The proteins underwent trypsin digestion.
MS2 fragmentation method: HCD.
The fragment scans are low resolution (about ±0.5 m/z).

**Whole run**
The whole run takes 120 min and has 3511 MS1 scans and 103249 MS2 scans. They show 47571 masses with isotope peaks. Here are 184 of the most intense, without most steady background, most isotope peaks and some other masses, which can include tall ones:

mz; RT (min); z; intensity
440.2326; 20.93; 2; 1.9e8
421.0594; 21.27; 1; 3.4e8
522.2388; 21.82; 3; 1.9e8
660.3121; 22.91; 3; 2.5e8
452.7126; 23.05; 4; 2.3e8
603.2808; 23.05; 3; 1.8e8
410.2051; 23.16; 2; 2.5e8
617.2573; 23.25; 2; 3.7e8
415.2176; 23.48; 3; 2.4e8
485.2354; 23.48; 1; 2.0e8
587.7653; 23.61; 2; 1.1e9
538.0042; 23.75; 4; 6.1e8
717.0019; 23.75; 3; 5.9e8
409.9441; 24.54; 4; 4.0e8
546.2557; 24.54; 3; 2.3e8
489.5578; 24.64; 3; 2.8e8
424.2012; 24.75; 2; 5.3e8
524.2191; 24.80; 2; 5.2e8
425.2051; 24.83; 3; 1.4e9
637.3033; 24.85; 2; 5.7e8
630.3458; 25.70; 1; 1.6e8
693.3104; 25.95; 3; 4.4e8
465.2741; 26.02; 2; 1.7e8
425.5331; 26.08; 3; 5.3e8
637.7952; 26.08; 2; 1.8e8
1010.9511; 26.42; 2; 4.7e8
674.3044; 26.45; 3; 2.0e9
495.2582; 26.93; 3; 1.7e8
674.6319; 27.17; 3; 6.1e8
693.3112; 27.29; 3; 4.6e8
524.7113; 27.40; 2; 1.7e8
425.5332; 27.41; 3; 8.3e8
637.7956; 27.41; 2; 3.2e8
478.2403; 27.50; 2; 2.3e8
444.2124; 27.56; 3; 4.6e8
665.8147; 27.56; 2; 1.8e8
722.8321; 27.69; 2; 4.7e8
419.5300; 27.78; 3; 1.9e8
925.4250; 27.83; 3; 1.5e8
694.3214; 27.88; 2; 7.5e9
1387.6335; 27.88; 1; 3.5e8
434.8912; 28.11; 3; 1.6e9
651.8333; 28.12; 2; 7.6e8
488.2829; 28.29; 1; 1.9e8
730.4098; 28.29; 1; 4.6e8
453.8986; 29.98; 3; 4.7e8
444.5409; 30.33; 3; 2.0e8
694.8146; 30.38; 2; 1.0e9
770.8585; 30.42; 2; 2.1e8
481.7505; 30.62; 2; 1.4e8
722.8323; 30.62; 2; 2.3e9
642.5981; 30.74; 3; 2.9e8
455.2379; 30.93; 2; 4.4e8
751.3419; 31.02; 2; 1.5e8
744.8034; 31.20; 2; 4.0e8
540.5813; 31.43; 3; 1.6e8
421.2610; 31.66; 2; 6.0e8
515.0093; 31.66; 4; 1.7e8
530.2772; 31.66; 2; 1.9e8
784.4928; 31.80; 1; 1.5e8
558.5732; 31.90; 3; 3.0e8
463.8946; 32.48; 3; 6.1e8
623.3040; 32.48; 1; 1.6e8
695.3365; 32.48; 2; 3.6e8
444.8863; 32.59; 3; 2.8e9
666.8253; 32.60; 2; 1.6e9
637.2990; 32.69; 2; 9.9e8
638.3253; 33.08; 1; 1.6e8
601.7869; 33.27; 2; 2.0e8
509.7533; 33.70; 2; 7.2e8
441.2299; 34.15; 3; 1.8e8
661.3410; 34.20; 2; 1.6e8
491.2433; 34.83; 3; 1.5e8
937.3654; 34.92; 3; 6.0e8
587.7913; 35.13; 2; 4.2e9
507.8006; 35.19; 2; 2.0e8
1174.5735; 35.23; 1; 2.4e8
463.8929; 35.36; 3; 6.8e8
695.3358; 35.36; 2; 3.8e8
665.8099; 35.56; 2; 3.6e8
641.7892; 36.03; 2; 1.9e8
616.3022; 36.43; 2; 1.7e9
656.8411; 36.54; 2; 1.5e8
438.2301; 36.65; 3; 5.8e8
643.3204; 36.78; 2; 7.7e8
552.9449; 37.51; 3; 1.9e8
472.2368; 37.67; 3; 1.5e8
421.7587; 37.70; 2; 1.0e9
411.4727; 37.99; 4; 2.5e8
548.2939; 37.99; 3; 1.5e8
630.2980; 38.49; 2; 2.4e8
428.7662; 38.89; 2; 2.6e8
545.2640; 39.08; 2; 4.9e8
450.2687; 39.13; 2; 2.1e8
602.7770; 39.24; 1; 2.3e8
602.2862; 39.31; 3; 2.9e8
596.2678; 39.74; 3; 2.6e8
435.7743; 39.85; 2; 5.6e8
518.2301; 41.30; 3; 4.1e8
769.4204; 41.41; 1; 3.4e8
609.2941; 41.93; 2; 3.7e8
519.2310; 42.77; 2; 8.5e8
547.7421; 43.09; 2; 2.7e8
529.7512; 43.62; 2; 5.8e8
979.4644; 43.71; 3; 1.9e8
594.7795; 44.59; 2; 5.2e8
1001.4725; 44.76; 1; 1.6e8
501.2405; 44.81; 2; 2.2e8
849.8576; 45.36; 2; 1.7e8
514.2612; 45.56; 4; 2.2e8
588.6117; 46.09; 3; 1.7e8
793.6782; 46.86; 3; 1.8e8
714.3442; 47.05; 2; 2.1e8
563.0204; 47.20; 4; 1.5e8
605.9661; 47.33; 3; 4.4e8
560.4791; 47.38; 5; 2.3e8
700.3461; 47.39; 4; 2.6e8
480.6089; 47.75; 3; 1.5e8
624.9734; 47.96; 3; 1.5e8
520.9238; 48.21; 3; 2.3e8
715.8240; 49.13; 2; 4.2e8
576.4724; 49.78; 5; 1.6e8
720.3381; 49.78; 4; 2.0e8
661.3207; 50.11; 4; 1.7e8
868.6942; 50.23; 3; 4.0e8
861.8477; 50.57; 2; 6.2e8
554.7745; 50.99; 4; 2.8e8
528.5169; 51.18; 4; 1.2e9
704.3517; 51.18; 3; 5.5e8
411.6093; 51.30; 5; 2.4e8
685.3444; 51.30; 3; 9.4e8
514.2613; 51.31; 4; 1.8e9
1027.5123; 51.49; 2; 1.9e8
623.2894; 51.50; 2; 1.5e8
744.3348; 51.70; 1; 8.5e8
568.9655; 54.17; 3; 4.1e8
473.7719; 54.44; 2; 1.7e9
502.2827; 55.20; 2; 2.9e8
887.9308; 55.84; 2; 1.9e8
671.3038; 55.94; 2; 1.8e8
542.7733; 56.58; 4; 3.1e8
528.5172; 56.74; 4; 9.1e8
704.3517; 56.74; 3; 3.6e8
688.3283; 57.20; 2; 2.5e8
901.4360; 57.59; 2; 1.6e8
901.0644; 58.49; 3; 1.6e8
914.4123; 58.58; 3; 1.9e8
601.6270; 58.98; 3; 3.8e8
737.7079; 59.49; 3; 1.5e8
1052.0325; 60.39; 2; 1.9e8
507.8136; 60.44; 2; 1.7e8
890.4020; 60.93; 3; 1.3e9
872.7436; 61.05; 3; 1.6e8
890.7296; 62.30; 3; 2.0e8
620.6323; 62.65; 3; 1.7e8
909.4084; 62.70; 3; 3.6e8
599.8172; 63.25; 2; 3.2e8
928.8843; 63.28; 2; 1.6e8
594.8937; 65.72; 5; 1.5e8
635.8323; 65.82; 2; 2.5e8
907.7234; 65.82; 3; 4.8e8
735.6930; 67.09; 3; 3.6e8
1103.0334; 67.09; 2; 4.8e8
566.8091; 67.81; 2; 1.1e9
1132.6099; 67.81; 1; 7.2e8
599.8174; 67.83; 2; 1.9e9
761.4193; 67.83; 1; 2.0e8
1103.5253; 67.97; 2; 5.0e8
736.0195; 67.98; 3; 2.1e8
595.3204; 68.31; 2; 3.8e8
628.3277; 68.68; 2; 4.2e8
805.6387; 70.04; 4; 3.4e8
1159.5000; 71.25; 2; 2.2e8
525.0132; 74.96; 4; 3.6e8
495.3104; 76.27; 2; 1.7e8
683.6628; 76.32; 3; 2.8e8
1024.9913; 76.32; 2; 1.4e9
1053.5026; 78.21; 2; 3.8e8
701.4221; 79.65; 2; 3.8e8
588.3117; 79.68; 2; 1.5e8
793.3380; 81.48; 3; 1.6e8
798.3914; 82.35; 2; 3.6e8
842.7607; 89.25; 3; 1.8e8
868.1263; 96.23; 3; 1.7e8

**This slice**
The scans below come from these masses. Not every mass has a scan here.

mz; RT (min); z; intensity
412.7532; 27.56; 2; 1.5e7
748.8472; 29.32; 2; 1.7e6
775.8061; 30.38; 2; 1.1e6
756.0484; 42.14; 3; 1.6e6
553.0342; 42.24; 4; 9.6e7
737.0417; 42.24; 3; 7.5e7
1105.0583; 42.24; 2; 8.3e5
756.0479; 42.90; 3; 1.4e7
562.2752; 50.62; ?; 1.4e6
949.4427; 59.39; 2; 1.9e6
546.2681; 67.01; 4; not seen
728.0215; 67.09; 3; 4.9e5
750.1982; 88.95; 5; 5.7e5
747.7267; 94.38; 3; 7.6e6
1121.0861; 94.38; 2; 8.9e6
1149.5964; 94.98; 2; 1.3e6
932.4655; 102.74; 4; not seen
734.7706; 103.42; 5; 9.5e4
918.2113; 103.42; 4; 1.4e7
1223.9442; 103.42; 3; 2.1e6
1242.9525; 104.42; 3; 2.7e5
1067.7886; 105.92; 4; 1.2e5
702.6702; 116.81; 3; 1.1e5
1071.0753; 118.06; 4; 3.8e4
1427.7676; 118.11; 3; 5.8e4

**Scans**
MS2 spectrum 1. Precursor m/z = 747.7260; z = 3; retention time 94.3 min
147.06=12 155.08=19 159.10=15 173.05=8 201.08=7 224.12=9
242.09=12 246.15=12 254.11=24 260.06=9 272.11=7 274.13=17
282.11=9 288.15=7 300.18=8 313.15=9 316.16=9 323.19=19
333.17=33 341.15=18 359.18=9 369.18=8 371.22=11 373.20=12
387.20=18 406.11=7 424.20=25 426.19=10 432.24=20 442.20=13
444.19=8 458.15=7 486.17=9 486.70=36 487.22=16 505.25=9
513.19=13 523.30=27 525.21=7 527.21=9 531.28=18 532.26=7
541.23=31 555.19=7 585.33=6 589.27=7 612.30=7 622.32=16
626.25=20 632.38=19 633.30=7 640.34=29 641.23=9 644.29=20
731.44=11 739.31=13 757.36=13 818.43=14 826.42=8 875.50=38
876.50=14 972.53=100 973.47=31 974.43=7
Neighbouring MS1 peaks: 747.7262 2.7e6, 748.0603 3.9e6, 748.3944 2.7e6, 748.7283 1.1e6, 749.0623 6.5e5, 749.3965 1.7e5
Peptide call: ATVVC[+57.0215]LISDFYPGSVTVVWK
Probability correct: 99%
Assignments:
y1: 147.06
y2: 333.17
y3: 432.24
y5: 632.38
y6: 731.44
y7: 818.43
y8: 875.50
y9: 972.53
y9^2: 486.70
b2: 173.05
b3: 272.11
b4: 371.22
b6: 644.29
b7: 757.36
y2-17: 316.16
b2-18: 155.08
b3-18: 254.11
b5-18: 513.19
b7-18: 739.31
b8-18: 826.42
y4 or b5: 531.28
b11-18^2 or b6-18: 626.25
immonium W: 159.10
y5+i: 633.30
y8+i: 876.50
y9+i: 973.47

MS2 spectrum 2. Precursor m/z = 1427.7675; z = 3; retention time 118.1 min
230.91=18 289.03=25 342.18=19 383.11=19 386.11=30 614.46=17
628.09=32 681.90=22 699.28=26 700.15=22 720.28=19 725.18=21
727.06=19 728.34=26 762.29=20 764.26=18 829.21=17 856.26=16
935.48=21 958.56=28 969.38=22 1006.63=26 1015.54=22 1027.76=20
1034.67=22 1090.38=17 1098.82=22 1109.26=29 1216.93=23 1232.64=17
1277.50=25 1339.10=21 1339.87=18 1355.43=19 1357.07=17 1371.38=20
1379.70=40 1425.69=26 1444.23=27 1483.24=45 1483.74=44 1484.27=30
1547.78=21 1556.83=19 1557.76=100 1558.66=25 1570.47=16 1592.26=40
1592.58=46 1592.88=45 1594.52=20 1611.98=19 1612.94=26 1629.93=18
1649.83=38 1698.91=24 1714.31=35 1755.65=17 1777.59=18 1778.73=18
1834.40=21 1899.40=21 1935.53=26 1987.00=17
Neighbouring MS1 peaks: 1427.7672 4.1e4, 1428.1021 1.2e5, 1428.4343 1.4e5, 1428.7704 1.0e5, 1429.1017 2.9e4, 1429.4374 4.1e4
Peptide call: VADQAELEEIAFDSSLVFTATEFRPAPLQAVLPGLLGPLR
Probability correct: 90%
Assignments:
y9: 935.48
y10: 1034.67
y16: 1611.98
y23^2: 1232.64
y25^2: 1339.10
y27^2: 1425.69
y28^2: 1483.24
y29^2: 1556.83
y30^2: 1592.58
y34^2: 1834.40
y35^2: 1899.40
y38^3: 1371.38
b6: 614.46
b8: 856.26
a4: 386.11
a7: 699.28

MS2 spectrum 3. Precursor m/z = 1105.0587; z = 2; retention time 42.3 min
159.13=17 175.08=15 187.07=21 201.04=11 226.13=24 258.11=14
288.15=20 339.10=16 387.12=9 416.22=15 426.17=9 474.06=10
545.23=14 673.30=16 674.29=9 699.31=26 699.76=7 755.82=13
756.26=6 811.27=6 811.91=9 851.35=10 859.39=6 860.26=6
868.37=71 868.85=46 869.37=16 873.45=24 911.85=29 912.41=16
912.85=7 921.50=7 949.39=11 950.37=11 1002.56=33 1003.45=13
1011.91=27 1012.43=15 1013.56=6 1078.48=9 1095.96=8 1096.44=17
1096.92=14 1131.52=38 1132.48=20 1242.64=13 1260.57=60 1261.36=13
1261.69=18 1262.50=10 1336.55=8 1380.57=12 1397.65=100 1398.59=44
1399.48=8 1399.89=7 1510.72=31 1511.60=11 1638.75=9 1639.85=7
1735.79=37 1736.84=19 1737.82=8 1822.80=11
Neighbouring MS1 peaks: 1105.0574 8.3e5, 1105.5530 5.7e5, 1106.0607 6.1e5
Peptide call: SVAESPQLHEEESLKEQLR
Probability correct: 99%
Assignments:
y1: 175.08
y2: 288.15
y3: 416.22
y4: 545.23
y5: 673.30
y7: 873.45
y8: 1002.56
y9: 1131.52
y10: 1260.57
y11: 1397.65
y11^2: 699.76
y12: 1510.72
y12^2: 755.82
y13: 1638.75
y14: 1735.79
y14^2: 868.37
y15: 1822.80
y15^2: 911.85
y17^2: 1011.91
b2: 187.07
b3: 258.11
b4: 387.12
b5: 474.06
b7: 699.31
b9: 949.39
b10: 1078.48
b12: 1336.55
y10-18: 1242.64
y11-17: 1380.57
y14-18^2: 859.39
a2: 159.13
a9: 921.50
prec-18^2: 1095.96
y5+i: 674.29
y8+i: 1003.45
y9+i: 1132.48
y11+i: 1398.59
y12+i: 1511.60
y13+i: 1639.85
y14+i: 1736.84

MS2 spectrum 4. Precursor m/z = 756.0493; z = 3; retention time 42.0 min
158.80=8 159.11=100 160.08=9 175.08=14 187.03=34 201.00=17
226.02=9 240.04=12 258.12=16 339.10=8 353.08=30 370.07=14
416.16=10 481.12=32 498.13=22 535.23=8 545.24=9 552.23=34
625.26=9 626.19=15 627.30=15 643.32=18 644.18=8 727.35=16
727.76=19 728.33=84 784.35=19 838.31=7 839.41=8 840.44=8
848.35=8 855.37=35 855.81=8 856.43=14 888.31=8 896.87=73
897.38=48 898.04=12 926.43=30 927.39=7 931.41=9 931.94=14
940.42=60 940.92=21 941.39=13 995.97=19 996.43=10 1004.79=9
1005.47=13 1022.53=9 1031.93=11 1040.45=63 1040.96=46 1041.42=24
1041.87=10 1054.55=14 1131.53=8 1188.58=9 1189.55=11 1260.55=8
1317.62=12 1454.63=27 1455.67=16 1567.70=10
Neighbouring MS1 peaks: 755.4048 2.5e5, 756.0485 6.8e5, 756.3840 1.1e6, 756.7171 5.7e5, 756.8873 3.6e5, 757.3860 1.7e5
Peptide call: SVAESPQLHEEE[+57.0215]SLKEQLR
Probability correct: 30%
Could also be: SVAESPQLH[+57.0215]EEESLKEQLR [20%]; SVAESPQLHEE[+57.0215]ESLKEQLR [10%]; SVAESPQLHE[+57.0215]EESLKEQLR [10%]
Assignments, assuming the first:
y1: 175.08
y3: 416.16
y4: 545.24
y9: 1188.58
y10: 1317.62
y11: 1454.63
y11^2: 728.33
y12: 1567.70
y13^2: 848.35
y14^2: 896.87
y15^2: 940.42
y15^3: 627.30
y16^2: 1005.47
y17^2: 1040.45
b2: 187.03
b3: 258.12
b16^2: 926.43
y13-18^2: 839.41
y16-18^2: 995.97
b3-18: 240.04
b11-18: 1189.55
a2: 159.11
y12^2 or a8: 784.35
b9-18 or y15-18^2: 931.41
y11+i: 1455.67

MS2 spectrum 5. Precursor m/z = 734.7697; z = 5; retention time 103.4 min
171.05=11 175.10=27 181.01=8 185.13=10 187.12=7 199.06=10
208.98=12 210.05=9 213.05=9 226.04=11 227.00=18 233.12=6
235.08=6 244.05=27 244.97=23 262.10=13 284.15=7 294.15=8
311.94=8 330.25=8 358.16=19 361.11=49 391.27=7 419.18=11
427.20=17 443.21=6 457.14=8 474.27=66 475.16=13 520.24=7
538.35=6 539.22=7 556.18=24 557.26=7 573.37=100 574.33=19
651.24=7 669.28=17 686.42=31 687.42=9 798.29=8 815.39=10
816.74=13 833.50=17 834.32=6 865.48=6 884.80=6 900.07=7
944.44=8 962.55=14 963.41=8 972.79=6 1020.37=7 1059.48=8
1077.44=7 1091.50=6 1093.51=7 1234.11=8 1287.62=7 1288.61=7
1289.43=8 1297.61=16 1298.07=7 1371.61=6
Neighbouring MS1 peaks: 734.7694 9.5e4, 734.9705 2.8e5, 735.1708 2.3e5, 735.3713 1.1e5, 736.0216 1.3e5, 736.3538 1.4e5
Peptide call: DQPTIDEIFQDLDTNKDKEVSFEEFIVLVSR
Probability correct: 90%
Assignments:
y1: 175.10
y2: 262.10
y3: 361.11
y3^2: 181.01
y4: 474.27
y5: 573.37
y6: 686.42
y7: 833.50
y8: 962.55
y9: 1091.50
b2: 244.05
b3^2: 171.05
b9: 1059.48
y7-18: 815.39
y8-18: 944.44
b2-18: 226.04
b2-17: 227.00
y22-17^2 or y22-18^2: 1297.61
y4+i: 475.16
y5+i: 574.33
y6+i: 687.42
y7+i: 834.32
y8+i: 963.41

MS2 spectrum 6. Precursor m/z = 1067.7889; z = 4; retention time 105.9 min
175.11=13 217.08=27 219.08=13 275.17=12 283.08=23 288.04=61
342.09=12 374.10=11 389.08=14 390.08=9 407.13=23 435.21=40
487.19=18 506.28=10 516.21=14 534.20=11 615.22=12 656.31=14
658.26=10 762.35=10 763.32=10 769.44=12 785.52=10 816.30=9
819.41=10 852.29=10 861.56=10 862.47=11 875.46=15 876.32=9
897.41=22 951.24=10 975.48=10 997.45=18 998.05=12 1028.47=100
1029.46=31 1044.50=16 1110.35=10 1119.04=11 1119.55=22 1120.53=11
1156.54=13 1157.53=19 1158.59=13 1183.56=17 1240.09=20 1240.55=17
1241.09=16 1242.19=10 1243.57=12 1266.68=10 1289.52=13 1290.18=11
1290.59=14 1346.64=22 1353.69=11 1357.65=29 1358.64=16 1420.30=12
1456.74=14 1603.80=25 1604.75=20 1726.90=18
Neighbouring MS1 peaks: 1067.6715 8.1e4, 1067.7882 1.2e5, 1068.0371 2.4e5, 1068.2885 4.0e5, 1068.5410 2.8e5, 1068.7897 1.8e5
Peptide call: TDAFVPGQPFELQFLVLENEYQVFVNSKPIC[+57.0215]QFAHR
Probability correct: 99%
Assignments:
y1: 175.11
y5: 658.26
y8: 1028.47
y9: 1156.54
y10: 1243.57
y11: 1357.65
y12: 1456.74
y13: 1603.80
y16^2: 997.45
y18^2: 1119.04
y19^2: 1183.56
y20^2: 1240.09
y21^2: 1289.52
y22^2: 1346.64
y28^2: 1726.90
b2: 217.08
b3: 288.04
b4: 435.21
b5: 534.20
b8: 816.30
b5-18: 516.21
a4: 407.13
a5: 506.28
y8+i: 1029.46
y11+i: 1358.64

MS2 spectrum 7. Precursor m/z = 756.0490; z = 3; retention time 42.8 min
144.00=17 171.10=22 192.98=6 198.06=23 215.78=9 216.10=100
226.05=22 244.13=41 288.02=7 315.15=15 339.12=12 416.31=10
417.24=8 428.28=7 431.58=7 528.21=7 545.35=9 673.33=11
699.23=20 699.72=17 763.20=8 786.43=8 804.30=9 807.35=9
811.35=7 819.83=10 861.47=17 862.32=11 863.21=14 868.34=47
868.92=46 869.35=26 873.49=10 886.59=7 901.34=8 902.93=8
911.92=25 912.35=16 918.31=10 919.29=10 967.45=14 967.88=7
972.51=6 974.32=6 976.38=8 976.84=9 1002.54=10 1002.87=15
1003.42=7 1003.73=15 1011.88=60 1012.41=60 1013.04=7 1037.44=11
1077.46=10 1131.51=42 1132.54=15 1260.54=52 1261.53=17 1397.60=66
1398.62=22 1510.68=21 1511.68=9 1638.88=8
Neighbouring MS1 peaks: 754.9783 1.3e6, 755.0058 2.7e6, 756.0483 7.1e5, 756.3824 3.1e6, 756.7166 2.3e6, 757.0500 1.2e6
Compared with scan 3, this peptide measures about 57.02 Da heavier. Shared peaks include that scan's y9, y10, y11, y12, y13, y14^2, y15^2 and y17^2. Shifted by that mass: that scan's b2 to 244.13, b3 to 315.15.
Peptide call: [+57.0215]-SVAESPQLHEEESLKEQLR
Probability correct: 65%
Assignments:
y2: 288.02
y3: 416.31
y4: 545.35
y5: 673.33
y6: 786.43
y7: 873.49
y8: 1002.54
y9: 1131.51
y10: 1260.54
y11: 1397.60
y11^2: 699.23
y12: 1510.68
y13: 1638.88
y13^2: 819.83
y14^2: 868.34
y15^2: 911.92
y16^2: 976.84
y17^2: 1011.88
b2: 244.13
b3: 315.15
b15^2: 861.47
y4-17: 528.21
y15-18^2: 902.93
y16-18^2: 967.45
b2-18: 226.05
b18-18^2: 1037.44
a2: 216.10
y9+i: 1132.54
y10+i: 1261.53
y11+i: 1398.62
y12+i: 1511.68

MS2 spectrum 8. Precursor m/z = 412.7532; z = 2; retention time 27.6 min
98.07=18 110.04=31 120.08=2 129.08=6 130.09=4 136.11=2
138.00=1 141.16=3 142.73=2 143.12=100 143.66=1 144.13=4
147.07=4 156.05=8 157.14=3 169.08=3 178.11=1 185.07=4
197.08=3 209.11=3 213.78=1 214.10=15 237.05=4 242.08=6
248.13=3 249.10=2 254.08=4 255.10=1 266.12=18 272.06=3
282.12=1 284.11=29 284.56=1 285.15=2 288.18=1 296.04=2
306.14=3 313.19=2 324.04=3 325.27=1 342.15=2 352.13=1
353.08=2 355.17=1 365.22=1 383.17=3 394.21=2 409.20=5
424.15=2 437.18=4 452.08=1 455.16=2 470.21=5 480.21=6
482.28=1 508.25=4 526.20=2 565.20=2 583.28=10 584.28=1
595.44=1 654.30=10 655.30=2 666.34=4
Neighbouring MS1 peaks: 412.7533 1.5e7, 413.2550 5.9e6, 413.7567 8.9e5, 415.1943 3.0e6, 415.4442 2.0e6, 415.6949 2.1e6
Peptide call: KLLDAHK
Probability correct: 95%
Assignments:
y1: 147.07
y2: 284.11
y5: 583.28
b2: 242.08
y1-18: 129.08
y2-18: 266.12
y5-18: 565.20
a2: 214.10
immonium H: 110.04
y5+i: 584.28

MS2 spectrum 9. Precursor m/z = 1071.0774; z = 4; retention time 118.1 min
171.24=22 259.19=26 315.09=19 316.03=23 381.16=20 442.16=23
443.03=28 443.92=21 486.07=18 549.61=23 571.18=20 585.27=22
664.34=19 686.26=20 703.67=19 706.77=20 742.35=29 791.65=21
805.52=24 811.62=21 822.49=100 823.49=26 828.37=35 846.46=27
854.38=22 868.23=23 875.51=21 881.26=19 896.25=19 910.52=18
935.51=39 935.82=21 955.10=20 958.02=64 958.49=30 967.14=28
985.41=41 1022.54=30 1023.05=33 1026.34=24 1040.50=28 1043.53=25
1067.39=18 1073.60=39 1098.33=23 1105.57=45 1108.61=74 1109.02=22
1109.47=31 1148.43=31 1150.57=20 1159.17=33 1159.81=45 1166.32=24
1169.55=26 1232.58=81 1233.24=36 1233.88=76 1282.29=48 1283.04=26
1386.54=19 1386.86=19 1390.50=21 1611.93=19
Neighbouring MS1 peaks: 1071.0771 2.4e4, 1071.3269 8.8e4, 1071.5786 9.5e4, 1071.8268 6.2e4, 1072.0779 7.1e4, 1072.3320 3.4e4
The same neutral mass as scan 2, at another charge and at about the same time. Shared peaks include that scan's y9, y16 and y23^2.
Peptide call: VADQAELEEIAFDSSLVFTATEFRPAPLQAVLPGLLGPLR
Probability correct: 90%
Assignments:
y4: 442.16
y8: 822.49
y9: 935.51
y11: 1105.57
y12: 1233.88
y16: 1611.93
y18^2: 958.02
y19^2: 1022.54
y20^2: 1073.60
y21^2: 1108.61
y22^2: 1159.17
y23^2: 1232.58
y24^2: 1282.29
b2: 171.24
b9: 985.41
b10: 1098.33
b11: 1169.55
b11^2: 585.27
y8-17: 805.52
y8+i: 823.49

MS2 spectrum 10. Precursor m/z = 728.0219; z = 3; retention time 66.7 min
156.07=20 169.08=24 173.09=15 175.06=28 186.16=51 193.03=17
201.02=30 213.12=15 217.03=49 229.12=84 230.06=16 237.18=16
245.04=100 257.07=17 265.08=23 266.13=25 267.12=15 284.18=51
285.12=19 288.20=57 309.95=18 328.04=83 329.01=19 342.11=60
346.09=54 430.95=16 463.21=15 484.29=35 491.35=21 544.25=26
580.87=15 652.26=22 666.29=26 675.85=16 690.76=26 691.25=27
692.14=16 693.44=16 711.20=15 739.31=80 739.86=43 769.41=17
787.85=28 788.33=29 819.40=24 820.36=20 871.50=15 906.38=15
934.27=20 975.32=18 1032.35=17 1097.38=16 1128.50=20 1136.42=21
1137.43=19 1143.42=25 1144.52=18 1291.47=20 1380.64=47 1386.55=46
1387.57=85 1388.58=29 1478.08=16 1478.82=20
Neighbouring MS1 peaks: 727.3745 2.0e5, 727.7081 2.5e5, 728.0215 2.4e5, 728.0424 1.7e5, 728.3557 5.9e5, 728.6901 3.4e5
Peptide call: DETYVPPPFSDDKFIFHK
Probability correct: 99%
Assignments:
y2: 284.18
y4: 544.25
y6: 819.40
y9: 1136.42
y11: 1380.64
y11^2: 690.76
y12^2: 739.31
y13^2: 788.33
b2: 245.04
b3: 346.09
y2-18: 266.13
b3-18: 328.04
a2: 217.03
y9+i: 1137.43

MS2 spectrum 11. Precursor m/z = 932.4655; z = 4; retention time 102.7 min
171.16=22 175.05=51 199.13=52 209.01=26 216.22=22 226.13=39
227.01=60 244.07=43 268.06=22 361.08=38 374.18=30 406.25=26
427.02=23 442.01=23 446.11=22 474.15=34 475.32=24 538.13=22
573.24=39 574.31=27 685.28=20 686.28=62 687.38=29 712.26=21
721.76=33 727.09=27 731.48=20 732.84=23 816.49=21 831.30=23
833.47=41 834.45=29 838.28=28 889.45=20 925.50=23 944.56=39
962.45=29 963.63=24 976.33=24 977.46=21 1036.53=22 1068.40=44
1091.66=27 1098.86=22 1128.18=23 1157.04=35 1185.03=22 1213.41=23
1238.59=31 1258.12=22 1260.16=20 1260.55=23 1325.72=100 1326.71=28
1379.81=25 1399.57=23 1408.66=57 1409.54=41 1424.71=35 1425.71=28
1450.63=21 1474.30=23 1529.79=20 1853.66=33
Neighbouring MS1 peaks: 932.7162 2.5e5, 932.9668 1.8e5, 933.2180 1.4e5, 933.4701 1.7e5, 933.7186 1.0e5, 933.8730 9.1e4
Peptide call: DQPTID[+57.0215]EIFQDLDTNKDKEVSFEEFIVLVSR
Probability correct: 45%
Could also be: DQPTIDE[+57.0215]IFQDLDTNKDKEVSFEEFIVLVSR [15%]
Assignments, assuming the first:
y1: 175.05
y3: 361.08
y4: 474.15
y5: 573.24
y6: 686.28
y7: 833.47
y8: 962.45
y9: 1091.66
y10: 1238.59
y11: 1325.72
y12: 1424.71
y19^2: 1128.18
y23^2: 1379.81
b2: 244.07
b3^2: 171.16
b4: 442.01
b6: 727.09
y7-17: 816.49
b2-17: 227.01
b5-17: 538.13
b7-18: 838.28
y20^2 or b30^3: 1185.03
y6+i: 687.38
y11+i: 1326.71
y12+i: 1425.71

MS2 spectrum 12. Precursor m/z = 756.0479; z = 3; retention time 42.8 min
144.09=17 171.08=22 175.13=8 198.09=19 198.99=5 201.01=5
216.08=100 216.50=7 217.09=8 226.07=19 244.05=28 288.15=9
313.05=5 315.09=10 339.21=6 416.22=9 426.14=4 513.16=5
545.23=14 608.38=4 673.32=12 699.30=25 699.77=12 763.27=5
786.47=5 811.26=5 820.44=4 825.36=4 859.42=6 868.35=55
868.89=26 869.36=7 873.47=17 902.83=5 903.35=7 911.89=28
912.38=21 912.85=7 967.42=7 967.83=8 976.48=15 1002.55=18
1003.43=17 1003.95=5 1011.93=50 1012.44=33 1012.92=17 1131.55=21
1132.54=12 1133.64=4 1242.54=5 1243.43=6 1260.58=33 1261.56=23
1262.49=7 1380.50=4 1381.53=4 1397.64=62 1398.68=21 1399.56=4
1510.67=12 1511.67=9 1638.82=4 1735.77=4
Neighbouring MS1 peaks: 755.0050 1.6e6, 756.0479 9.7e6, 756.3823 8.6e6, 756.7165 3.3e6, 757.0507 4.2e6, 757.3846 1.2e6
Compared with scan 3, the neutral mass is about 57.02 Da heavier. The peaks in common include scan 3's y11, y11^2, y12, y13, y14, y14^2, y15^2 and y17^2. Moved by the same mass: scan 3's b2 to 244.05, b3 to 315.09.
Peptide call: [+57.0215]-SVAESPQLHEEESLKEQLR
Probability correct: 60%
Assignments:
y1: 175.13
y2: 288.15
y3: 416.22
y4: 545.23
y5: 673.32
y6: 786.47
y7: 873.47
y8: 1002.55
y9: 1131.55
y10: 1260.58
y11: 1397.64
y11^2: 699.30
y12: 1510.67
y13: 1638.82
y14: 1735.77
y14^2: 868.35
y15^2: 911.89
y15^3: 608.38
y16^2: 976.48
y17^2: 1011.93
b2: 244.05
b3: 315.09
y10-18: 1242.54
y14-18^2: 859.42
y15-18^2: 902.83
y16-18^2: 967.42
b2-18: 226.07
b4-18: 426.14
b5-18: 513.16
a2: 216.08
y9+i: 1132.54
y10+i: 1261.56
y11+i: 1398.68
y12+i: 1511.67

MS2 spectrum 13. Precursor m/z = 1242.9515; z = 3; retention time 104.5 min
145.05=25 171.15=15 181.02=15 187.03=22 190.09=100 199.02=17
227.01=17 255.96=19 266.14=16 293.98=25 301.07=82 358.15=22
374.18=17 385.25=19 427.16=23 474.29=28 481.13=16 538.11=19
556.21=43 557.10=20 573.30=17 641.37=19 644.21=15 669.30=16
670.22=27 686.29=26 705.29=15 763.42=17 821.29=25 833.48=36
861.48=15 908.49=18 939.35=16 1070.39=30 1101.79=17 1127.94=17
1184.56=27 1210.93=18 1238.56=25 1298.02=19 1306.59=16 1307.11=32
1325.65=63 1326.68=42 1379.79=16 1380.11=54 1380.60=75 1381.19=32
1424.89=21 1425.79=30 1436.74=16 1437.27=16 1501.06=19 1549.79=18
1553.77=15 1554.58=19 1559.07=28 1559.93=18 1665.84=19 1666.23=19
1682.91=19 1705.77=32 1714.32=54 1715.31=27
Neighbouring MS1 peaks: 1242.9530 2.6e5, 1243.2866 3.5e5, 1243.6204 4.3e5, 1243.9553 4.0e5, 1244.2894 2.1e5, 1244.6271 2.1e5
Peptide call: [+57.0215]-DQPTIDEIFQDLDTNKDKEVSFEEFIVLVSR
Probability correct: 30%
Could also be: D[+57.0215]QPTIDEIFQDLDTNKDKEVSFEEFIVLVSR [30%]
Assignments, assuming the first:
y3^2: 181.02
y4: 474.29
y5: 573.30
y6: 686.29
y7: 833.48
y10: 1238.56
y11: 1325.65
y13: 1553.77
y18^2: 1070.39
y19^2: 1127.94
y20^2: 1184.56
y22^2: 1306.59
y23^2: 1380.11
y25^2: 1501.06
y28^2: 1665.84
y29^2: 1714.32
b2: 301.07
y6-17: 669.30
b4-18: 481.13
a1: 145.05
y11+i: 1326.68

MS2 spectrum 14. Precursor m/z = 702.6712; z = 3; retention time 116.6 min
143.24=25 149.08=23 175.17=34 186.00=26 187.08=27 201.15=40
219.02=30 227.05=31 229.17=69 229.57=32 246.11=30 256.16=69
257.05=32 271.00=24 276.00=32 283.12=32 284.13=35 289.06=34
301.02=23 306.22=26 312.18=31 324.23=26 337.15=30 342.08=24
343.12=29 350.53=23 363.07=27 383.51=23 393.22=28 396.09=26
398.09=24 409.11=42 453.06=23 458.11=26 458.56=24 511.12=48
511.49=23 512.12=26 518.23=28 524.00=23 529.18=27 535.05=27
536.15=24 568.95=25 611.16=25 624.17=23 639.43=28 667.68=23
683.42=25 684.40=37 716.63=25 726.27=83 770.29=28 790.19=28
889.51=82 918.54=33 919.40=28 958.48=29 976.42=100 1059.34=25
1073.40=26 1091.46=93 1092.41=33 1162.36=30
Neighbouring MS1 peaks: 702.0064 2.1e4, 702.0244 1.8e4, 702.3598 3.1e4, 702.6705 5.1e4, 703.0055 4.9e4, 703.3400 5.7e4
Peptide call: unidentified

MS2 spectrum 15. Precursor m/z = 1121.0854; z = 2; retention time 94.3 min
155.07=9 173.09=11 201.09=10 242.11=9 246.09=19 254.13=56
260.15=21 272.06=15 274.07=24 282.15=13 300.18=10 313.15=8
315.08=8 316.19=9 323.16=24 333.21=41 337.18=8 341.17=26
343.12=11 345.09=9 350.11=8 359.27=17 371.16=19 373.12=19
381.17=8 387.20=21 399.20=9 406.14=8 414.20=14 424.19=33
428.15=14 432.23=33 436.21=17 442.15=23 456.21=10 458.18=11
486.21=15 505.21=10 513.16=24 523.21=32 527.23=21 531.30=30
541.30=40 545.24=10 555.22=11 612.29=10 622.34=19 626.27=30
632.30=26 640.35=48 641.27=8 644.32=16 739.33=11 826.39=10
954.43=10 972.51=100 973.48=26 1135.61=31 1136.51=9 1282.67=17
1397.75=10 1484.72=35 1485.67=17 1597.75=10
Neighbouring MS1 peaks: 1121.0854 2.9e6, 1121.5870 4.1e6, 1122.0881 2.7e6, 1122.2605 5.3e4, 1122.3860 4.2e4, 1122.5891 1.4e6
The same neutral mass as scan 1, at another charge and at about the same time. Recurring here: scan 1's b2, b3, b4, b6, y2, y3, y5 and y9.
Peptide call: ATVVC[+57.0215]LISDFYPGSVTVVWK
Probability correct: 99%
Assignments:
y2: 333.21
y3: 432.23
y4: 531.30
y5: 632.30
y9: 972.51
y10: 1135.61
y11: 1282.67
y12: 1397.75
y13: 1484.72
y14: 1597.75
b2: 173.09
b3: 272.06
b4: 371.16
b6: 644.32
y2-18: 315.08
y2-17: 316.19
y3-18: 414.20
y9-18: 954.43
b2-18: 155.07
b3-18: 254.13
b5-18: 513.16
b6-18: 626.27
b7-18: 739.33
b8-18: 826.39
a4: 343.12
y9+i: 973.48
y10+i: 1136.51
y13+i: 1485.67

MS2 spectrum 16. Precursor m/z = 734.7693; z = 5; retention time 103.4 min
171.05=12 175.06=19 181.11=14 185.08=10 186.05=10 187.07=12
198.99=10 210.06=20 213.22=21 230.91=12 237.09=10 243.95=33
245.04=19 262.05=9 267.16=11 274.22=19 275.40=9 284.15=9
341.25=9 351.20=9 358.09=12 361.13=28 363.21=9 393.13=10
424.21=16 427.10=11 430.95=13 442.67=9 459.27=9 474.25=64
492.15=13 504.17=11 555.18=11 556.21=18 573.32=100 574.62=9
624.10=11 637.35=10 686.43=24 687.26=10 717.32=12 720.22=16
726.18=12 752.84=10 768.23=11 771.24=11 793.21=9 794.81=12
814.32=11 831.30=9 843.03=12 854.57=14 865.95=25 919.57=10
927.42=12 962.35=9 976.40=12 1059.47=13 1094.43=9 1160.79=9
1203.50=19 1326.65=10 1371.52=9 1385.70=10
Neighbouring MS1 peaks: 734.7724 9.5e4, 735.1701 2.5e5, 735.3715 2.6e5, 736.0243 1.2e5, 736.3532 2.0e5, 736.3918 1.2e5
Same precursor as scan 5 and at about the same time. Recurring here: scan 5's b9, y1, y2, y3, y3^2, y4, y5 and y6.
Peptide call: DQPTIDEIFQDLDTNKDKEVSFEEFIVLVSR
Probability correct: 90%
Assignments:
y1: 175.06
y2: 262.05
y3: 361.13
y3^2: 181.11
y4: 474.25
y5: 573.32
y6: 686.43
b2: 243.95
b3: 341.25
b5: 555.18
b9: 1059.47
b4-18: 424.21
y6+i: 687.26

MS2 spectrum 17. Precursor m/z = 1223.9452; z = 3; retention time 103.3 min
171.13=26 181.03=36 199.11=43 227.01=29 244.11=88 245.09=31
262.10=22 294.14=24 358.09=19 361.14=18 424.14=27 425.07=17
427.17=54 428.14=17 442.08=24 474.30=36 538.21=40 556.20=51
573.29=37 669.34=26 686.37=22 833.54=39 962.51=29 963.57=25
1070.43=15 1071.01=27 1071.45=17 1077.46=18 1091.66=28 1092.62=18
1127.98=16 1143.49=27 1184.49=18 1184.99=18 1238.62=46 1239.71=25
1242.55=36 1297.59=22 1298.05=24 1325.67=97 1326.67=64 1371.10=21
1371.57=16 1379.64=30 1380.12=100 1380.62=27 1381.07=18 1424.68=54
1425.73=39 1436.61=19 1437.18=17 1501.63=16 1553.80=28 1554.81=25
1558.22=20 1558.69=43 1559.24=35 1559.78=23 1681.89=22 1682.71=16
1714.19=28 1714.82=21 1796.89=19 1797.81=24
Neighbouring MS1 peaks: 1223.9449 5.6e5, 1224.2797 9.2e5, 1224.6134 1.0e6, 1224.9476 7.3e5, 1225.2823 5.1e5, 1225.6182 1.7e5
Same neutral mass as scan 5, at another charge and at about the same time. Recurring here: scan 5's y3, y3^2, y4, y5, y6, y7, y8 and y9.
Peptide call: DQPTIDEIFQDLDTNKDKEVSFEEFIVLVSR
Probability correct: 98%
Assignments:
y2: 262.10
y3: 361.14
y3^2: 181.03
y4: 474.30
y5: 573.29
y6: 686.37
y7: 833.54
y8: 962.51
y9: 1091.66
y10: 1238.62
y11: 1325.67
y12: 1424.68
y13: 1553.80
y14: 1681.89
y15: 1796.89
y18^2: 1070.43
y19^2: 1127.98
y20^2: 1184.99
y21^2: 1242.55
y23^2: 1380.12
y24^2: 1436.61
y26^2: 1558.69
y29^2: 1714.19
b2: 244.11
b3^2: 171.13
b4: 442.08
y6-17: 669.34
b2-17: 227.01
b4-18: 424.14
b5-17: 538.21
y22-17^2 or y22-18^2: 1297.59
y9+i: 1092.62
y10+i: 1239.71
y11+i: 1326.67
y12+i: 1425.73
y13+i: 1554.81
y14+i: 1682.71
y15+i: 1797.81

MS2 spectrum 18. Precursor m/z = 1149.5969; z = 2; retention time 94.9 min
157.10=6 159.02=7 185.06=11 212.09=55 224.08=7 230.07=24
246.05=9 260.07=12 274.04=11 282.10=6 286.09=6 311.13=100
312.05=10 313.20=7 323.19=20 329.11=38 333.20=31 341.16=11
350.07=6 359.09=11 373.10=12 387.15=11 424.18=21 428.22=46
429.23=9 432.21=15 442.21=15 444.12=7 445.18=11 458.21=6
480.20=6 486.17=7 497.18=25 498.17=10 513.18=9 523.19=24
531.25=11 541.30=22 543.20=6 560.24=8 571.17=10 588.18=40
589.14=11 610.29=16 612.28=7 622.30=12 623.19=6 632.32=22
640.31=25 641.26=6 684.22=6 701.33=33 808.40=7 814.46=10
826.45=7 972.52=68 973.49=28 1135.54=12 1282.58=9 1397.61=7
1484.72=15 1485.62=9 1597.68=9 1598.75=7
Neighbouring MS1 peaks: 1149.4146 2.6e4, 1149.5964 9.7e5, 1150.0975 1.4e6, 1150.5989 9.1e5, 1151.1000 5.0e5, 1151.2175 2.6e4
Compared with scan 15, this peptide measures about 57.02 Da heavier. Shared peaks include that scan's y4, y5, y9, y10, y11, y12, y13 and y14. Shifted by that mass: that scan's b2 to 230.07, b3 to 329.11, b4 to 428.22, b6 to 701.33.
Peptide call: [+57.0215]-ATVVC[+57.0215]LISDFYPGSVTVVWK
Probability correct: 75%
Assignments:
y2: 333.20
y3: 432.21
y4: 531.25
y5: 632.32
y9: 972.52
y10: 1135.54
y11: 1282.58
y12: 1397.61
y13: 1484.72
y14: 1597.68
b2: 230.07
b3: 329.11
b4: 428.22
b5: 588.18
b6: 701.33
b7: 814.46
y4-18: 513.18
b2-18: 212.09
b3-18: 311.13
b5-17: 571.17
b6-17: 684.22
a5: 560.24
immonium W: 159.02
b4+i: 429.23
b5+i: 589.14
y9+i: 973.49
y13+i: 1485.62
y14+i: 1598.75

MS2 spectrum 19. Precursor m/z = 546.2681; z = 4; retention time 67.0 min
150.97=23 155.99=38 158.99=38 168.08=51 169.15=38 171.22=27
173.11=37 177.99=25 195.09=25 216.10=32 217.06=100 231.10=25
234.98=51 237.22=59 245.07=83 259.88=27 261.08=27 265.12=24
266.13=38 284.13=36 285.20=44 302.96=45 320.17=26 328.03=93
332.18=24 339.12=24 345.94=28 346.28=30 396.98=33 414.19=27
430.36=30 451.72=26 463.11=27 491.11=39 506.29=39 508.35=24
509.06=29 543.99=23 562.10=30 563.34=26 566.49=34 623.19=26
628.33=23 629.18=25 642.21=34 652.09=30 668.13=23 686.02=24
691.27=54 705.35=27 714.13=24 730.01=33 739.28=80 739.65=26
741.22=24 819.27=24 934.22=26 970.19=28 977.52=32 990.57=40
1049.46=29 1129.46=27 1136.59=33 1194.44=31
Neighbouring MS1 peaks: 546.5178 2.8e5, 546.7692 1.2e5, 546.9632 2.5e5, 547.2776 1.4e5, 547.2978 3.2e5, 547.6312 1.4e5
The same neutral mass as scan 10, at another charge and at about the same time. The peaks in common include scan 10's b2, y2, y6, y9 and y12^2.
Peptide call: DETYVPPPFSDDKFIFHK
Probability correct: 99%
Assignments:
y2: 284.13
y3^2: 216.10
y6: 819.27
y8: 1049.46
y9: 1136.59
y10^2: 642.21
y12^2: 739.28
b2: 245.07
b4: 509.06
b6: 705.35
y2-18: 266.13
y3-17: 414.19
b4-18: 491.11
a2: 217.06
b3 or y5^2: 346.28
y5 or y11^2: 691.27

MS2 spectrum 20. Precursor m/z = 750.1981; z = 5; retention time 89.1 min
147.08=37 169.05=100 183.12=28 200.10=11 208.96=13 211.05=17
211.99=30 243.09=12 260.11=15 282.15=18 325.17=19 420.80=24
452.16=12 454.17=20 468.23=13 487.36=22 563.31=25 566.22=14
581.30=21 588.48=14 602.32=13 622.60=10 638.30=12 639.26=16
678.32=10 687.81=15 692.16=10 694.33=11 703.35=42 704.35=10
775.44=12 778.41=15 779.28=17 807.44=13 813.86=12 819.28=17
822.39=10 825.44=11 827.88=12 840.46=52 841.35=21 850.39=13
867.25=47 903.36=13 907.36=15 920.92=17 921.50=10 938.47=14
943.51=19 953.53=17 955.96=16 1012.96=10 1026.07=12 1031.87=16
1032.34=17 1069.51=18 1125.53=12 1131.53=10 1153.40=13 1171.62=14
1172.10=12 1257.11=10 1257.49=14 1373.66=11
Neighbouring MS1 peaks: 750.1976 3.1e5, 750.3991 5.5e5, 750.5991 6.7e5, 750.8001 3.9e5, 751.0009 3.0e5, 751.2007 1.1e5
Peptide call: APLPNLEALHQVEIELSEHALTTDTAIHTDNLLK
Probability correct: 99%
Assignments:
y1: 147.08
y2: 260.11
y4: 487.36
y5: 602.32
y6: 703.35
y7: 840.46
y7^2: 420.80
y8: 953.53
y10: 1125.53
y10^2: 563.31
y21^3: 779.28
b2: 169.05
b3: 282.15
b15^2: 827.88
b21^2: 1153.40
a8 or y14^2: 778.41
y7-18 or y22^3: 822.39
y6+i: 704.35
y7+i: 841.35

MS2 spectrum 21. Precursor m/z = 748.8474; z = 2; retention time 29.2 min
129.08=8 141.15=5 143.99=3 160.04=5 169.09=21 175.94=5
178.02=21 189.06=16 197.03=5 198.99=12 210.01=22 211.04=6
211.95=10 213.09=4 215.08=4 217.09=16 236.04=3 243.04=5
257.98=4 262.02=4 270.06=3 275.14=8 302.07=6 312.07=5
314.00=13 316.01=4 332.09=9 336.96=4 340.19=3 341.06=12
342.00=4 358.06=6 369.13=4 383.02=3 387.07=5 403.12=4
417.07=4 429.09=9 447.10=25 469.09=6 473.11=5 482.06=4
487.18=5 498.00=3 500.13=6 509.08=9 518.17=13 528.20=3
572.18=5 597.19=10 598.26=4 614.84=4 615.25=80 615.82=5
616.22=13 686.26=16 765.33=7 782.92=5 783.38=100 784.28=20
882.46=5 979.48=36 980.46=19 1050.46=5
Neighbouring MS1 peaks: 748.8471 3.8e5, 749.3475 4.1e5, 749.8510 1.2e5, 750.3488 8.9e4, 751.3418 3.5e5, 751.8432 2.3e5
Peptide call: DTDDAPVPAPAGDQK
Probability correct: 99%
Assignments:
y2: 275.14
y6: 615.25
y7: 686.26
y8: 783.38
y10: 979.48
b2: 217.09
b3: 332.09
y1-18: 129.08
y8-18: 765.33
b2-18: 198.99
b3-18: 314.00
b4-18: 429.09
b6-18: 597.19
a2: 189.06
b4 or y4: 447.10
b5 or y5: 518.17
y8+i: 784.28
y10+i: 980.46

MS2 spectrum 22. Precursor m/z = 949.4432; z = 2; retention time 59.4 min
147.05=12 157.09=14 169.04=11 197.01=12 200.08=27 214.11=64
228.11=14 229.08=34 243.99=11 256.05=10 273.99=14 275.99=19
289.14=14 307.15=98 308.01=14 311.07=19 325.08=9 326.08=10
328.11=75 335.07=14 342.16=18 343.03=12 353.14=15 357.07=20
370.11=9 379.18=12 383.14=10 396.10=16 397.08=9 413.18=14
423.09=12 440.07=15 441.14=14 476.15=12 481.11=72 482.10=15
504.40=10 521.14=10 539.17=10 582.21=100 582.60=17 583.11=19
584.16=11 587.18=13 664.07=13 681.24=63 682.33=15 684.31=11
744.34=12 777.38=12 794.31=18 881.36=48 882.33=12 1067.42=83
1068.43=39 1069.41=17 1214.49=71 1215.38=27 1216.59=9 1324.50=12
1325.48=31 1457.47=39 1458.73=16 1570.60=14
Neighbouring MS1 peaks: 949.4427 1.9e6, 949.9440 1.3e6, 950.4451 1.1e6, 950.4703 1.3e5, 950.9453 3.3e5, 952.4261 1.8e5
Peptide call: VNNLDQFGESVVTM[+57.0215]C[+57.0215]K
Probability correct: 50%
Assignments:
y1: 147.05
y2: 307.15
y6: 794.31
y7: 881.36
y9: 1067.42
y10: 1214.49
y12: 1457.47
y13: 1570.60
b2: 214.11
b3: 328.11
b6: 684.31
y2-18: 289.14
y11-18: 1324.50
y11-17: 1325.48
b2-17: 197.01
b3-17: 311.07
b4-18: 423.09
b5-17: 539.17
a4: 413.18
y7+i: 882.33
y9+i: 1068.43
y10+i: 1215.38

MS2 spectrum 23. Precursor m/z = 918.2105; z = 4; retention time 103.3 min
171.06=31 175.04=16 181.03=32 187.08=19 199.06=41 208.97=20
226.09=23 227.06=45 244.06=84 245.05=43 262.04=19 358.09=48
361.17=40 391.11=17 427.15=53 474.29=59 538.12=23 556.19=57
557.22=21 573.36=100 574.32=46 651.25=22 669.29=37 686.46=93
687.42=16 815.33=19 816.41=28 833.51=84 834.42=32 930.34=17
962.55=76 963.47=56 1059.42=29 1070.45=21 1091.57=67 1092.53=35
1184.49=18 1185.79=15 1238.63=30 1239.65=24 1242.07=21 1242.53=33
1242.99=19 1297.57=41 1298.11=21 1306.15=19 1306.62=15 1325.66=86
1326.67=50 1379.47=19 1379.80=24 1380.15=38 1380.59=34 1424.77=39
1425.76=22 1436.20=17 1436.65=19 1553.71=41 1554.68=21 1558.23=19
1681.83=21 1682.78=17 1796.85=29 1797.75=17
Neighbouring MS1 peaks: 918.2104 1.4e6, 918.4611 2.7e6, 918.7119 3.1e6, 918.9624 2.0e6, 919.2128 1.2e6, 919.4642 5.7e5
Same neutral mass as scan 5, at another charge and at about the same time. Shared peaks include scan 5's y3, y3^2, y4, y5, y6, y7, y8 and y9.
Peptide call: DQPTIDEIFQDLDTNKDKEVSFEEFIVLVSR
Probability correct: 99%
Assignments:
y1: 175.04
y2: 262.04
y3: 361.17
y3^2: 181.03
y4: 474.29
y5: 573.36
y6: 686.46
y7: 833.51
y8: 962.55
y9: 1091.57
y10: 1238.63
y11: 1325.66
y12: 1424.77
y13: 1553.71
y14: 1681.83
y15: 1796.85
y18^2: 1070.45
y20^2: 1184.49
y21^2: 1242.53
y22^2: 1306.15
y23^2: 1380.15
y24^2: 1436.65
y26^2: 1558.23
y30^3: 1185.79
b2: 244.06
b9: 1059.42
b2-18: 226.09
b2-17: 227.06
b14^2 or y7-17: 816.41
y5+i: 574.32
y6+i: 687.42
y7+i: 834.42
y8+i: 963.47
y9+i: 1092.53
y10+i: 1239.65
y11+i: 1326.67
y12+i: 1425.76
y13+i: 1554.68
y14+i: 1682.78
y15+i: 1797.75

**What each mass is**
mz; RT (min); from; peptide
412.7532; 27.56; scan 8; KLLDAHK
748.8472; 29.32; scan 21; DTDDAPVPAPAGDQK
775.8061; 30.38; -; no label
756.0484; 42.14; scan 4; SVAESPQLHEEE[+57.0215]SLKEQLR (only a guess)
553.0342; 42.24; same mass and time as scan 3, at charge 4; SVAESPQLHEEESLKEQLR
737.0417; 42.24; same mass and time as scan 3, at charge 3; SVAESPQLHEEESLKEQLR
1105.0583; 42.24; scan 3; SVAESPQLHEEESLKEQLR
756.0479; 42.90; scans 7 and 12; [+57.0215]-SVAESPQLHEEESLKEQLR (uncertain)
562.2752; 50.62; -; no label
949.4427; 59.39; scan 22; VNNLDQFGESVVTM[+57.0215]C[+57.0215]K (only a guess)
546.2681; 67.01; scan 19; DETYVPPPFSDDKFIFHK
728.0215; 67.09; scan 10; DETYVPPPFSDDKFIFHK
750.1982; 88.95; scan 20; APLPNLEALHQVEIELSEHALTTDTAIHTDNLLK
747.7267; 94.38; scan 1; ATVVC[+57.0215]LISDFYPGSVTVVWK
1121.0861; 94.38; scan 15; ATVVC[+57.0215]LISDFYPGSVTVVWK
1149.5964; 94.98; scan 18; [+57.0215]-ATVVC[+57.0215]LISDFYPGSVTVVWK (uncertain)
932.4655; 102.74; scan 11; DQPTID[+57.0215]EIFQDLDTNKDKEVSFEEFIVLVSR (only a guess)
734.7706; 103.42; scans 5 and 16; DQPTIDEIFQDLDTNKDKEVSFEEFIVLVSR
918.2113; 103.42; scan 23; DQPTIDEIFQDLDTNKDKEVSFEEFIVLVSR
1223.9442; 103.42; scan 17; DQPTIDEIFQDLDTNKDKEVSFEEFIVLVSR
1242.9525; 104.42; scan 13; [+57.0215]-DQPTIDEIFQDLDTNKDKEVSFEEFIVLVSR (only a guess)
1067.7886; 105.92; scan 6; TDAFVPGQPFELQFLVLENEYQVFVNSKPIC[+57.0215]QFAHR
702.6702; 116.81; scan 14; no label
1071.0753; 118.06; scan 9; VADQAELEEIAFDSSLVFTATEFRPAPLQAVLPGLLGPLR
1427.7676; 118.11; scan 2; VADQAELEEIAFDSSLVFTATEFRPAPLQAVLPGLLGPLR